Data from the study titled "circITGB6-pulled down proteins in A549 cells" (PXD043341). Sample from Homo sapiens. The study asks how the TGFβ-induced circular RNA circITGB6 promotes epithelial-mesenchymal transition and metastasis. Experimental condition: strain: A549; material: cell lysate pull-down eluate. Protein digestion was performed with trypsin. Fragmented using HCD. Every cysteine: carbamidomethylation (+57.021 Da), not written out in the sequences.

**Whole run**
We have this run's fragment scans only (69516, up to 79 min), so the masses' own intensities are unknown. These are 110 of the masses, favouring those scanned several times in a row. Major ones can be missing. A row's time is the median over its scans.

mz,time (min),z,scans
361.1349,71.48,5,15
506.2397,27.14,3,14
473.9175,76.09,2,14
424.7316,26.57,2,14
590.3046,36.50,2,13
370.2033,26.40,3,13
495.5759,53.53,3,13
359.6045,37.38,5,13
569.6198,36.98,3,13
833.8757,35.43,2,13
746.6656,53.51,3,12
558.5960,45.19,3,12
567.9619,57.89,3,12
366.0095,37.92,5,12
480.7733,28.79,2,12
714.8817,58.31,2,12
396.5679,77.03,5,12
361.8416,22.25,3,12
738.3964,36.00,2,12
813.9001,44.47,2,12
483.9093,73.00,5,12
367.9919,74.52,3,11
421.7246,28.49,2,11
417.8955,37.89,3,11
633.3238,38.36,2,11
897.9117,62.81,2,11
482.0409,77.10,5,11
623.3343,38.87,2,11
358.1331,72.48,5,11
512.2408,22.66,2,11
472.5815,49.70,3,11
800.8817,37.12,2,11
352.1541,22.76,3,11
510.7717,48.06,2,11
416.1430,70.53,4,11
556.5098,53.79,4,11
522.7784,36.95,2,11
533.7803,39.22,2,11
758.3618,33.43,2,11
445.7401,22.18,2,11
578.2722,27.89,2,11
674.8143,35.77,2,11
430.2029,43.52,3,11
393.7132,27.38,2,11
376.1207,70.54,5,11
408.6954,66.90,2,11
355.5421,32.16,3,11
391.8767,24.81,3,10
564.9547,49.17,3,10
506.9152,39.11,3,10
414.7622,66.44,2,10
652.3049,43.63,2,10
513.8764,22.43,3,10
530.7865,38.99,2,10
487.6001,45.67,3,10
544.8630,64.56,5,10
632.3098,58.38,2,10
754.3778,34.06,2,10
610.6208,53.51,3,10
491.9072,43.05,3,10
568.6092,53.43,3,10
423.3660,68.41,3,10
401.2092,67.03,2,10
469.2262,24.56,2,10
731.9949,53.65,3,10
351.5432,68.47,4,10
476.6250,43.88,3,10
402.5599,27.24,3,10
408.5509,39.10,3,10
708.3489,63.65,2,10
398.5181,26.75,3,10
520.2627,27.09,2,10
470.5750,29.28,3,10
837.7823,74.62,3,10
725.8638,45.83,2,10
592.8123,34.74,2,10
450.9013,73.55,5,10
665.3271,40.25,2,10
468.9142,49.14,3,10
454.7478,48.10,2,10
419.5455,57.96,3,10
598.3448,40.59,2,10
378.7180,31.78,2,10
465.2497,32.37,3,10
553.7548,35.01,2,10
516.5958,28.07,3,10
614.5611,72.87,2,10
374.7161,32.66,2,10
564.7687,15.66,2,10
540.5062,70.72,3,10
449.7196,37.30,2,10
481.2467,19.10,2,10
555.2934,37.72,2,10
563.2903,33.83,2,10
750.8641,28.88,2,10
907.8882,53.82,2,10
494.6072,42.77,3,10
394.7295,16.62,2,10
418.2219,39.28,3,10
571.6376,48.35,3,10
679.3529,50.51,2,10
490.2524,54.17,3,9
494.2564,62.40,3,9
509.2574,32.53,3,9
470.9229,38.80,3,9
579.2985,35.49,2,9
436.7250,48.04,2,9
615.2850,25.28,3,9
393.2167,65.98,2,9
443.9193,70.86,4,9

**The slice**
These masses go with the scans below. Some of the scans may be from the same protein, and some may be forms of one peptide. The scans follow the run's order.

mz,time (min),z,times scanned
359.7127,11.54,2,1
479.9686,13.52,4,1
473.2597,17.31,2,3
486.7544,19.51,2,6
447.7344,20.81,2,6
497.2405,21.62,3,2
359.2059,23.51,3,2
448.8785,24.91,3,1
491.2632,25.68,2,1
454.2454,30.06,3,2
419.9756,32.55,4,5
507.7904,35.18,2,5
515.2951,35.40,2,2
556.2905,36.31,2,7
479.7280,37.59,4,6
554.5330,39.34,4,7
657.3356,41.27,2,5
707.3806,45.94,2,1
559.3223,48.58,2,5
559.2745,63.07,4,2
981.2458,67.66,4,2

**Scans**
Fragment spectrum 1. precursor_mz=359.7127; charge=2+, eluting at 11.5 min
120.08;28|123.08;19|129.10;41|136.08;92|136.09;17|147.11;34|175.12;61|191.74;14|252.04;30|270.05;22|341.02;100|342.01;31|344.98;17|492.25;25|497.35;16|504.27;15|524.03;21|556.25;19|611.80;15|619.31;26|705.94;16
Marked peaks: -
Candidates: unknown

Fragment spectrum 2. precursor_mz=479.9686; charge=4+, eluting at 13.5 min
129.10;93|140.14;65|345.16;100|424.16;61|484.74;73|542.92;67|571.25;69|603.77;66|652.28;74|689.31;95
Marked peaks: [(689.31, "y7"), (345.16, "y7++"), (603.77, "y12++"), (652.28, "y13++"), (129.10, "a2")]
Candidates:
- VGEQEAPHEGGHPGSDSAR (0.60)
- other (0.40)

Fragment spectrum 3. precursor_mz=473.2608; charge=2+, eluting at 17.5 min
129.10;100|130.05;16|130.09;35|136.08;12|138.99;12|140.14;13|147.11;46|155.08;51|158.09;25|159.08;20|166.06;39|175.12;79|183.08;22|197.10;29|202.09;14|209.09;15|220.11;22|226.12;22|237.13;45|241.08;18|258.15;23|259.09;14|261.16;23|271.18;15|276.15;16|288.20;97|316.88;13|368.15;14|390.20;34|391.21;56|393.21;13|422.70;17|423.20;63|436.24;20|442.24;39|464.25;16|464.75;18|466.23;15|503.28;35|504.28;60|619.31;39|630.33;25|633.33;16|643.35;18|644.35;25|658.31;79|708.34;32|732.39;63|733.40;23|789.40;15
Marked peaks: [(175.12, "y1"), (288.20, "y2"), (504.28, "y4"), (619.31, "y5"), (732.39, "y6"), (442.24, "b4"), (158.09, "y1-NH3"), (271.18, "y2-NH3"), (436.24, "y7-NH3++"), (197.10, "b2-NH3"), (464.25, "precursor-H2O++"), (464.75, "precursor-NH3++")]
Candidates:
- GRLDSELR (0.90)

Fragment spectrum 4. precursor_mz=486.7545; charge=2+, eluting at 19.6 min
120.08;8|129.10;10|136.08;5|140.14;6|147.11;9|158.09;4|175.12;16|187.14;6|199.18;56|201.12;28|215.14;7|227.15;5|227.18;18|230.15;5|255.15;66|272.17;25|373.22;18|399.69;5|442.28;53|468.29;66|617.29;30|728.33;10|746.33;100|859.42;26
Marked peaks: [(175.12, "y1"), (272.17, "y2"), (373.22, "y3"), (617.29, "y5"), (746.33, "y6"), (859.42, "y7"), (227.18, "b2"), (158.09, "y1-NH3"), (255.15, "y2-NH3"), (728.33, "y6-H2O"), (199.18, "a2")]
Candidates:
- LLEEDTPR (0.99)

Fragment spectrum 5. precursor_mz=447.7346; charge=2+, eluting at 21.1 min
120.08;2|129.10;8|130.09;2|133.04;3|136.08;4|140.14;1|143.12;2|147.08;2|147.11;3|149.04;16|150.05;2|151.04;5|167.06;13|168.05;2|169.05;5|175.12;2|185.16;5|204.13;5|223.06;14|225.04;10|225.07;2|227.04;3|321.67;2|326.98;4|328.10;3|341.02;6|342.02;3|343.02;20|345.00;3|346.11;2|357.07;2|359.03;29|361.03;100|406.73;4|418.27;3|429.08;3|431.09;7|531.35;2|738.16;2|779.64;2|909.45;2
Marked peaks: [(147.11, "y1"), (204.13, "y2"), (418.27, "y4"), (531.35, "y5"), (129.10, "y1-H2O"), (130.09, "y1-NH3"), (346.11, "b3-H2O")]
Candidates:
- ESM(+15.99)LTLGK (0.90)

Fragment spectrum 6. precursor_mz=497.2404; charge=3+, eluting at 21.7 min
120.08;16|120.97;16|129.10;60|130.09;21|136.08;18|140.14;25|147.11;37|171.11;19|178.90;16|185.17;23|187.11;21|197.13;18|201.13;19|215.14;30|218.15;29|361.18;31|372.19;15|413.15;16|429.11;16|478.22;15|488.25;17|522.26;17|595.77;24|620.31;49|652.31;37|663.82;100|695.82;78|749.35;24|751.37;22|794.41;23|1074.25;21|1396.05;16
Marked peaks: [(361.18, "y3"), (595.77, "y10++"), (652.31, "y11++"), (695.82, "y12++"), (187.11, "b2"), (620.31, "y11-CH4SO++"), (663.82, "y12-CH4SO++")]
Candidates:
- VSLM(+15.99)RPQEGDEGR (0.90)

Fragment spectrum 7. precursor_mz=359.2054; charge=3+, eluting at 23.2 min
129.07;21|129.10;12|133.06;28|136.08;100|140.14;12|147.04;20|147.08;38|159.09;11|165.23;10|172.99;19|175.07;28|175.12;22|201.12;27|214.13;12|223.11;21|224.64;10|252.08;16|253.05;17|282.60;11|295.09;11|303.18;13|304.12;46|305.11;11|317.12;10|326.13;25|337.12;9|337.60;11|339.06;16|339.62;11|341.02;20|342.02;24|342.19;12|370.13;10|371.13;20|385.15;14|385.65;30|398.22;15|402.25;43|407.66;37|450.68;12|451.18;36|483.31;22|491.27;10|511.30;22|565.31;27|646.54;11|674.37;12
Marked peaks: [(175.12, "y1"), (303.18, "y2"), (402.25, "y3"), (565.31, "y4"), (214.13, "b2"), (398.22, "b4"), (511.30, "b5"), (674.37, "b6"), (483.31, "a5"), (136.08, "Y immonium")]
Candidates:
- GRPSLYVQR (0.99)

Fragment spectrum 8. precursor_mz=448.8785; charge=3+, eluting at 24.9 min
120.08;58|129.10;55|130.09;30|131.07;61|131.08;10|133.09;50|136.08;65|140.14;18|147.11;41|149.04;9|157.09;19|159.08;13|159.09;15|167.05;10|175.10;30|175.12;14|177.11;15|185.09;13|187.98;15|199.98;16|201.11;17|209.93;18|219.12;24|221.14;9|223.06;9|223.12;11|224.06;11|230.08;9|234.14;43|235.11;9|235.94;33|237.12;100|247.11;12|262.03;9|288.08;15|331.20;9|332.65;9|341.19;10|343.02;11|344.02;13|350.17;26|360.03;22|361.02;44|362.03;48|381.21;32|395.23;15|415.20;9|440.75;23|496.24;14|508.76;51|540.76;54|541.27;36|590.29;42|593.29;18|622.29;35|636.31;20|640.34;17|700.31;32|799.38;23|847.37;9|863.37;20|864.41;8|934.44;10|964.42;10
Marked peaks: [(147.11, "y1"), (234.14, "y2"), (381.21, "y3"), (496.24, "y4"), (593.29, "y5"), (540.76, "y9++"), (622.29, "y10++"), (415.20, "y10+++"), (964.42, "b8"), (129.10, "y1-H2O"), (130.09, "y1-NH3"), (508.76, "y9-CH4SO++"), (247.11, "b2-H2O"), (237.12, "a2"), (341.19, "int(RPS)"), (120.08, "F immonium"), (136.08, "Y immonium")]
Candidates:
- TYM(+15.99)RPSPDFSK (0.99)

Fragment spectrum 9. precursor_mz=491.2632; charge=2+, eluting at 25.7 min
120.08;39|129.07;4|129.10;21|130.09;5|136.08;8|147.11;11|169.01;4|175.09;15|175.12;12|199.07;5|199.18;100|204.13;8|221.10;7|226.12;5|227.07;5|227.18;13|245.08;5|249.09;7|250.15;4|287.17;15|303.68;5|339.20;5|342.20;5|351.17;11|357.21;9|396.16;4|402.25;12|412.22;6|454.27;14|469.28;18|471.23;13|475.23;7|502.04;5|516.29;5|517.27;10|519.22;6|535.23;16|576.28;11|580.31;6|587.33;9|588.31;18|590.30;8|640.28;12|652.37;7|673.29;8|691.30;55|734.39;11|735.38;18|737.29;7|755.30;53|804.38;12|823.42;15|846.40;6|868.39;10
Marked peaks: -
Candidates: unknown

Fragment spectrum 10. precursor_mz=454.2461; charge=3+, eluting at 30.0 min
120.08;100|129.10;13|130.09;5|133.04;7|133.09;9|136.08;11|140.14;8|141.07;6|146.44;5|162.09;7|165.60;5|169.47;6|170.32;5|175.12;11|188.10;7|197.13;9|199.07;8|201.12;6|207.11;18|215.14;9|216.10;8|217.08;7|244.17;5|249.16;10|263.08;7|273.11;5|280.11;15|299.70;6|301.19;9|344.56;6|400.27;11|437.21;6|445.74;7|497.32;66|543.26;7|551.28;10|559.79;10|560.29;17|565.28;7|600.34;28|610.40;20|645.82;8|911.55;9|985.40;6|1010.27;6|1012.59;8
Marked peaks: [(175.12, "y1"), (400.27, "y3"), (497.32, "y4"), (249.16, "y4++"), (610.40, "y5"), (207.11, "a2"), (188.10, "int(NT-CO)"), (216.10, "int(NT)"), (120.08, "F immonium")]
Candidates:
- FSNTDSVLPPKR (0.99)

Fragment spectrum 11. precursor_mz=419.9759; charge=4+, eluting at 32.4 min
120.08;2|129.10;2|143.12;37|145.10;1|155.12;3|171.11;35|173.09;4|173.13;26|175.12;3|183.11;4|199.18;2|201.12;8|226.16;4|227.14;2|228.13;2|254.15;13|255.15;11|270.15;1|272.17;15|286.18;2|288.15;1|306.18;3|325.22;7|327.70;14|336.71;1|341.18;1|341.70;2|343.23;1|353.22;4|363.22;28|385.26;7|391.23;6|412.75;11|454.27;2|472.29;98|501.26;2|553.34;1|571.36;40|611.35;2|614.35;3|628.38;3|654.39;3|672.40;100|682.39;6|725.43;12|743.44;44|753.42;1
Marked peaks: [(611.35, "y5"), (306.18, "y5++"), (682.39, "y6"), (341.70, "y6++"), (228.13, "y6+++"), (753.42, "y7"), (226.16, "b2"), (227.14, "y2-NH3")]
Candidates:
- KPHCGTRSAAPRNPK (0.90)

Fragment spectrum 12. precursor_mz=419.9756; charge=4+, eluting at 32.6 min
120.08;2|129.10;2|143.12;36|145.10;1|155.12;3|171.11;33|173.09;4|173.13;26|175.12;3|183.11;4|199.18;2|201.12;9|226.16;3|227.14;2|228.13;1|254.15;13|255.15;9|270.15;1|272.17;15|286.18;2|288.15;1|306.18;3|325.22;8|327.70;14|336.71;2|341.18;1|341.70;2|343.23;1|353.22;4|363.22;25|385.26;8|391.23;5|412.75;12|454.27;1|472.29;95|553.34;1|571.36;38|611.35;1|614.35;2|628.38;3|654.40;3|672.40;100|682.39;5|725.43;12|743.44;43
Same precursor as scan 11 and at about the same time. Shared peaks include that scan's b2, y5, y5++, y6, y6++ and y6+++.
Marked peaks: [(611.35, "y5"), (306.18, "y5++"), (682.39, "y6"), (341.70, "y6++"), (228.13, "y6+++"), (226.16, "b2"), (227.14, "y2-NH3"), (341.18, "y3-NH3")]
Candidates:
- KPHCGTRSAAPRNPK (0.90)

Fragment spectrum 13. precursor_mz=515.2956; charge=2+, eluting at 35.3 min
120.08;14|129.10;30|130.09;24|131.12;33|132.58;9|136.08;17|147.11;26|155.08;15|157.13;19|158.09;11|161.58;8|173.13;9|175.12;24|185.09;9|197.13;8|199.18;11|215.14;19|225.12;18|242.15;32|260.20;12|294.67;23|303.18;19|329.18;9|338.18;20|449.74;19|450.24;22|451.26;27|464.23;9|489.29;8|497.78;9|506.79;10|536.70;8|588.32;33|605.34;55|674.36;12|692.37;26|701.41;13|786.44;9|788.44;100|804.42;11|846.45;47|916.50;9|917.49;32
Marked peaks: [(175.12, "y1"), (338.18, "y2"), (451.26, "y3"), (588.32, "y4"), (294.67, "y4++"), (701.41, "y5"), (788.44, "y6"), (916.50, "y7"), (242.15, "b2"), (329.18, "b3"), (158.09, "y1-NH3"), (449.74, "y7-H2O++"), (450.24, "y7-NH3++"), (225.12, "b2-NH3"), (136.08, "Y immonium")]
Candidates:
- LQSLHLYR (0.99)

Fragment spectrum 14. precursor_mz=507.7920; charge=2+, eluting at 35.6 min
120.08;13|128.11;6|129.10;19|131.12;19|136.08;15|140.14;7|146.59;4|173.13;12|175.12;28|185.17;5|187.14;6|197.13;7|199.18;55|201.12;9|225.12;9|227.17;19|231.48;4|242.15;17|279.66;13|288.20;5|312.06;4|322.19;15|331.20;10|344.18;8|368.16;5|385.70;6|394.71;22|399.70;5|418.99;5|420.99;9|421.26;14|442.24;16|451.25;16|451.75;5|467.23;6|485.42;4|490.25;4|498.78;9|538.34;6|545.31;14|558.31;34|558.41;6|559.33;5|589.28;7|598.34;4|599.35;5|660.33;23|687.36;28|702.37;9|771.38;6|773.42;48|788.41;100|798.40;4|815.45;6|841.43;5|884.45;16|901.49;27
Marked peaks: [(175.12, "y1"), (322.19, "y2"), (421.26, "y3"), (558.31, "y4"), (279.66, "y4++"), (687.36, "y5"), (344.18, "y5++"), (788.41, "y6"), (394.71, "y6++"), (901.49, "y7"), (451.25, "y7++"), (227.17, "b2"), (771.38, "y6-NH3"), (385.70, "y6-H2O++"), (442.24, "y7-H2O++"), (199.18, "a2"), (498.78, "precursor-H2O++"), (368.16, "int(TEH)"), (467.23, "int(TEHV)"), (120.08, "F immonium")]
Candidates:
- LLTEHVFR (0.99)

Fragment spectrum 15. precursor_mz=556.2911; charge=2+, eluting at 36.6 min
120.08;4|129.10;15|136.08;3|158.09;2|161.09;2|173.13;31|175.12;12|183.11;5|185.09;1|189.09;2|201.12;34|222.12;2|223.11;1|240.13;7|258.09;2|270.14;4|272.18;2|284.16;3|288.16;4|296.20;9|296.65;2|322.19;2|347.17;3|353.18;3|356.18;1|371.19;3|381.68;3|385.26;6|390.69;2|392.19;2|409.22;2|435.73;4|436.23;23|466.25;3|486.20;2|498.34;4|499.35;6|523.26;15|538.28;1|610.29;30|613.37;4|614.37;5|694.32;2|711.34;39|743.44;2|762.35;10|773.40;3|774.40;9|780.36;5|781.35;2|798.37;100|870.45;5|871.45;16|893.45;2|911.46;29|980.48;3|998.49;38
Marked peaks: [(175.12, "y1"), (322.19, "y2"), (409.22, "y3"), (466.25, "y4"), (523.26, "y5"), (610.29, "y6"), (711.34, "y7"), (356.18, "y7++"), (798.37, "y8"), (911.46, "y9"), (998.49, "y10"), (201.12, "b2"), (158.09, "y1-NH3"), (392.19, "y3-NH3"), (296.65, "y6-H2O++"), (347.17, "y7-H2O++"), (780.36, "y8-H2O"), (781.35, "y8-NH3"), (390.69, "y8-H2O++"), (893.45, "y9-H2O"), (980.48, "y10-H2O"), (183.11, "b2-H2O"), (296.20, "b3-H2O"), (173.13, "a2"), (161.09, "int(ST-CO)"), (189.09, "int(ST)"), (270.14, "int(SIS-H2O)"), (288.16, "int(SIS)"), (120.08, "F immonium")]
Candidates:
- ISISTSGGSFR (0.99)

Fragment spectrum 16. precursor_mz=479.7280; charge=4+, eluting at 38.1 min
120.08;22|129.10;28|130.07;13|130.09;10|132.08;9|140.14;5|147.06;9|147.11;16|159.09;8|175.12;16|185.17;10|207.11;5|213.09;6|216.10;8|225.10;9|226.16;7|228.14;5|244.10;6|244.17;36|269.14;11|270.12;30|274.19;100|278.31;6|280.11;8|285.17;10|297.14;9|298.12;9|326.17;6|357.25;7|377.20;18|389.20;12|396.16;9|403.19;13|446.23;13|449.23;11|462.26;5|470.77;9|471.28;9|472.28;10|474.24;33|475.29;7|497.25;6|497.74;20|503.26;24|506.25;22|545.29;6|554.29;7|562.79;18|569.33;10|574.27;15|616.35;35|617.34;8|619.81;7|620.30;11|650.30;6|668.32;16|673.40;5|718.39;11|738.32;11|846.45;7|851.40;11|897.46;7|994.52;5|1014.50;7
Marked peaks: [(175.12, "y1"), (228.14, "b5++"), (897.46, "b9"), (449.23, "b9++"), (994.52, "b10"), (619.81, "b12++"), (668.32, "b13++")]
Candidates:
- TKGPAEAELPEDPSMMGR (0.50)
- LPYPYDDPFSLM(+15.99)TDPK selected as M+1 (0.15)
- other (0.35)
The evidence is split between these peptides.

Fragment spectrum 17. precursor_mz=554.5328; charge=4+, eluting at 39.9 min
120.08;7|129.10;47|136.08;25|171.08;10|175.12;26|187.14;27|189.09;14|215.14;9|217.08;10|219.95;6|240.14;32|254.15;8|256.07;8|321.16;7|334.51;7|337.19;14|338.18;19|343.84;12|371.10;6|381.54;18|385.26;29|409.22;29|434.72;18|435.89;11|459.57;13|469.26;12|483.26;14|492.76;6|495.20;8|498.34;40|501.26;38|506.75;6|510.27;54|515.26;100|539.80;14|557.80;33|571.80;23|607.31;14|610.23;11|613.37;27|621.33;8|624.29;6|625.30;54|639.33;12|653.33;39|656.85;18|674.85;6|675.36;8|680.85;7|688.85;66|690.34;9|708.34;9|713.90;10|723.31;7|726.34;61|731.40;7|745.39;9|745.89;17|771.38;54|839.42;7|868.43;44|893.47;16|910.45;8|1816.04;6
Marked peaks: [(175.12, "y1"), (338.18, "y2"), (409.22, "y3"), (510.27, "y4"), (625.30, "y5"), (726.34, "y6"), (839.42, "y7"), (910.45, "y8"), (515.26, "b8++"), (343.84, "b8+++"), (571.80, "b9++"), (381.54, "b9+++"), (653.33, "b10++"), (435.89, "b10+++"), (688.85, "b11++"), (459.57, "b11+++"), (745.39, "b12++"), (321.16, "y2-NH3"), (187.14, "int(IT-CO)"), (189.09, "int(TD-CO)"), (215.14, "int(IT)"), (217.08, "int(TD)"), (136.08, "Y immonium")]
Candidates:
- KRHEM(+15.99)PPHIYAITDTAYR (0.99)

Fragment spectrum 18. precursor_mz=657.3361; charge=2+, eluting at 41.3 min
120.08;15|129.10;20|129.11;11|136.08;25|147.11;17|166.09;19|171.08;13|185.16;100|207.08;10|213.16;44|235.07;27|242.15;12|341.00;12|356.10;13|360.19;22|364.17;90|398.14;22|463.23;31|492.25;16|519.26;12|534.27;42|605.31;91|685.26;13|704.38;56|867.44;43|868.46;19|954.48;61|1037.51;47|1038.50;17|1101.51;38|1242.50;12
Marked peaks: [(147.11, "y1"), (364.17, "y3"), (463.23, "y4"), (534.27, "y5"), (605.31, "y6"), (704.38, "y7"), (867.44, "y8"), (954.48, "y9"), (1101.51, "y10"), (213.16, "b2"), (360.19, "b3"), (129.10, "y1-H2O"), (1037.51, "y10-CH4SO"), (185.16, "a2"), (207.08, "int(M(+15.99)S-CO)"), (235.07, "int(M(+15.99)S)"), (242.15, "int(VAA)"), (398.14, "int(M(+15.99)SY)"), (136.08, "Y immonium")]
Candidates:
- LVM(+15.99)SYVAAVCGK (0.99)

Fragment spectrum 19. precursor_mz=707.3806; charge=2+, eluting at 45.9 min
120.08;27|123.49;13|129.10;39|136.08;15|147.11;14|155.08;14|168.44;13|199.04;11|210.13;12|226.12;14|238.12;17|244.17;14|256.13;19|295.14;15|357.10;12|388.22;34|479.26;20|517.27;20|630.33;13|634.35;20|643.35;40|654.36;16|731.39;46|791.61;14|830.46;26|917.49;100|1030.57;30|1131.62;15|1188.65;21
Marked peaks: [(147.11, "y1"), (388.22, "y4"), (517.27, "y5"), (731.39, "y7"), (830.46, "y8"), (917.49, "y9"), (1030.57, "y10"), (1131.62, "y11"), (1188.65, "y12"), (643.35, "y13++"), (226.12, "b3"), (129.10, "y1-H2O"), (634.35, "y13-H2O++"), (479.26, "b6-H2O"), (155.08, "int(GP)"), (238.12, "int(PGT-H2O)"), (256.13, "int(PGT)")]
Candidates:
- AGPGTLSVTIEGPSK (0.99)

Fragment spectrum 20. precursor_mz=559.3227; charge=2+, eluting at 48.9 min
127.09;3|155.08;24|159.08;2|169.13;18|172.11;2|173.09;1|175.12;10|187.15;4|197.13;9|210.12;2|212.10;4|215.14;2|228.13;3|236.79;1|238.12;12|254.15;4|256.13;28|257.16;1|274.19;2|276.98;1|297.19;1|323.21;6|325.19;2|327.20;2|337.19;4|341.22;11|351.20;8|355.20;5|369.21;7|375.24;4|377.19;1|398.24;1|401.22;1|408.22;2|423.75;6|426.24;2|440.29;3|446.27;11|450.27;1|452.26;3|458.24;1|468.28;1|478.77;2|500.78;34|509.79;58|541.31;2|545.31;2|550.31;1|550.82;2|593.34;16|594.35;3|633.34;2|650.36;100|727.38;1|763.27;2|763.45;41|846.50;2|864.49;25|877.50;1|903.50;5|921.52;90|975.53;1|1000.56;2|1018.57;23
Marked peaks: [(175.12, "y1"), (650.36, "y6"), (763.45, "y7"), (921.52, "y9"), (1018.57, "y10"), (509.79, "y10++"), (197.13, "b2"), (355.20, "b4"), (468.28, "b5"), (633.34, "y6-NH3"), (903.50, "y9-H2O"), (452.26, "y9-H2O++"), (1000.56, "y10-H2O"), (500.78, "y10-H2O++"), (337.19, "b4-H2O"), (450.27, "b5-H2O"), (169.13, "a2"), (327.20, "a4"), (440.29, "a5"), (550.31, "precursor-H2O++"), (159.08, "int(AS)"), (238.12, "int(PAS-H2O)"), (256.13, "int(PAS)"), (369.21, "int(PASL)")]
Candidates:
- VPASLFLGSAR (0.75)
- other (0.25)

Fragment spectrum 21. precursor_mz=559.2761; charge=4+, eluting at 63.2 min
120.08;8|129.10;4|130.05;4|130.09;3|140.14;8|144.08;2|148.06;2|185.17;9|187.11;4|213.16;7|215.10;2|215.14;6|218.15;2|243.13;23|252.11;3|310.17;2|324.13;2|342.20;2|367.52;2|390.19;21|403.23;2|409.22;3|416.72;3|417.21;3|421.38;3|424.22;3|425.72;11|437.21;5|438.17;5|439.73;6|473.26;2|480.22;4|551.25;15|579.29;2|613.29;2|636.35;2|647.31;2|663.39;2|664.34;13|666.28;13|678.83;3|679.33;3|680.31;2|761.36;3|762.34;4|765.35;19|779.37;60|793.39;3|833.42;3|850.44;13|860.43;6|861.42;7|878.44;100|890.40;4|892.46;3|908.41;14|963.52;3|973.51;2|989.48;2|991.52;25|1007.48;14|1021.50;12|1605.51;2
Marked peaks: [(678.83, "y12++"), (860.43, "y15++"), (765.35, "b6"), (878.44, "b7"), (439.73, "b7++"), (793.39, "b14++"), (861.42, "b7-NH3"), (1021.50, "b18-H2O++"), (679.33, "y12++ isotope")]
Candidates:
- EEQQHLLAESYSAVMELTR (0.40)
- other (0.60)

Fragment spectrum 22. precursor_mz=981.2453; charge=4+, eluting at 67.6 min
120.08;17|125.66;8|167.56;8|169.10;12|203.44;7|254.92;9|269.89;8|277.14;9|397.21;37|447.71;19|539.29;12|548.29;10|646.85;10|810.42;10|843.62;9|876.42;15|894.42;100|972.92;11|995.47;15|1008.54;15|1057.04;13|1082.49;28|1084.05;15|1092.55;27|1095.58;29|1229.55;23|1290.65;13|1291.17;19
Marked peaks: [(894.42, "y9"), (447.71, "y9++"), (995.47, "y10"), (1082.49, "y11"), (1229.55, "y12"), (1008.54, "b10"), (1095.58, "b11"), (548.29, "b11++"), (1057.04, "b22++"), (1092.55, "b23++"), (1290.65, "b27++"), (876.42, "y9-H2O"), (539.29, "b11-H2O++"), (810.42, "b17-H2O++"), (1084.05, "b23-NH3++"), (169.10, "int(AP)"), (397.21, "int(PAID)"), (120.08, "F immonium")]
Candidates:
- KPHTSLTTAASPVSTSAGGIM(+15.99)TAPAIDIFSTPSSSNSTSK (0.60)
- other (0.40)

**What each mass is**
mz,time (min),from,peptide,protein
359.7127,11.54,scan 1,not assigned,-
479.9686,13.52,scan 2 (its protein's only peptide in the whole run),VGEQEAPHEGGHPGSDSAR (uncertain),"NUAK2, if the peptide is right (rests on one peptide)"
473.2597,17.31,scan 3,GRLDSELR,"KRT5 (or a close relative), a contaminant"
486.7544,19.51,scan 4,LLEEDTPR,SVIL
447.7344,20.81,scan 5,ESM(+15.99)LTLGK,TDP1
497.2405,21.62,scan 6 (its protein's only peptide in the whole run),VSLM(+15.99)RPQEGDEGR,ANTXR2 (rests on one peptide)
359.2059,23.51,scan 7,GRPSLYVQR,MISP
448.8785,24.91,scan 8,TYM(+15.99)RPSPDFSK,TDP1
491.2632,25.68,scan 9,not assigned,-
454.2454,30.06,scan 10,FSNTDSVLPPKR,TDP1
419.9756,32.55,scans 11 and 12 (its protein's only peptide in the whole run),KPHCGTRSAAPRNPK,LINC00242 (rests on one peptide)
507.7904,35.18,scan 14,LLTEHVFR,RTN4RL2
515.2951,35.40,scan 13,LQSLHLYR,RTN4RL2
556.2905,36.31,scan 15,ISISTSGGSFR,"KRT5 (or a close relative), a contaminant"
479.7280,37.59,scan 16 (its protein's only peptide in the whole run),TKGPAEAELPEDPSMMGR (uncertain),"KCNQ2, if the peptide is right (rests on one peptide)"
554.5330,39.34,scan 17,KRHEM(+15.99)PPHIYAITDTAYR,MYH9
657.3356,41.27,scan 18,LVM(+15.99)SYVAAVCGK,MYO1B (or a close relative)
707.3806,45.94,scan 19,AGPGTLSVTIEGPSK,FLNB
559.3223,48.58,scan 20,VPASLFLGSAR (uncertain),-
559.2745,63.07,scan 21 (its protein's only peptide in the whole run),EEQQHLLAESYSAVMELTR (only a guess),"MTCL2, if the peptide is right (rests on one peptide)"
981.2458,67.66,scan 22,KPHTSLTTAASPVSTSAGGIM(+15.99)TAPAIDIFSTPSSSNSTSK (uncertain),"PICALM, if the peptide is right"

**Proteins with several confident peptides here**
- Scans 3 and 15: 2 peptides of Keratin, type II cytoskeletal 5 (KRT5, P13647), a common contaminant. These scans cover residues 74-84 and 238-245 of its 590 residues. 1 of the peptides could also come from a close relative.
- Scans 5, 8 and 10: 3 peptides of Tyrosyl-DNA phosphodiesterase 1 (TDP1, Q9NUW8). These scans cover residues 65-76, 418-425 and 496-506 of its 608 residues.
- Scans 13 and 14: 2 peptides of Reticulon-4 receptor-like 2 (RTN4RL2, Q86UN3). These scans cover residues 133-140 and 193-200 of its 420 residues.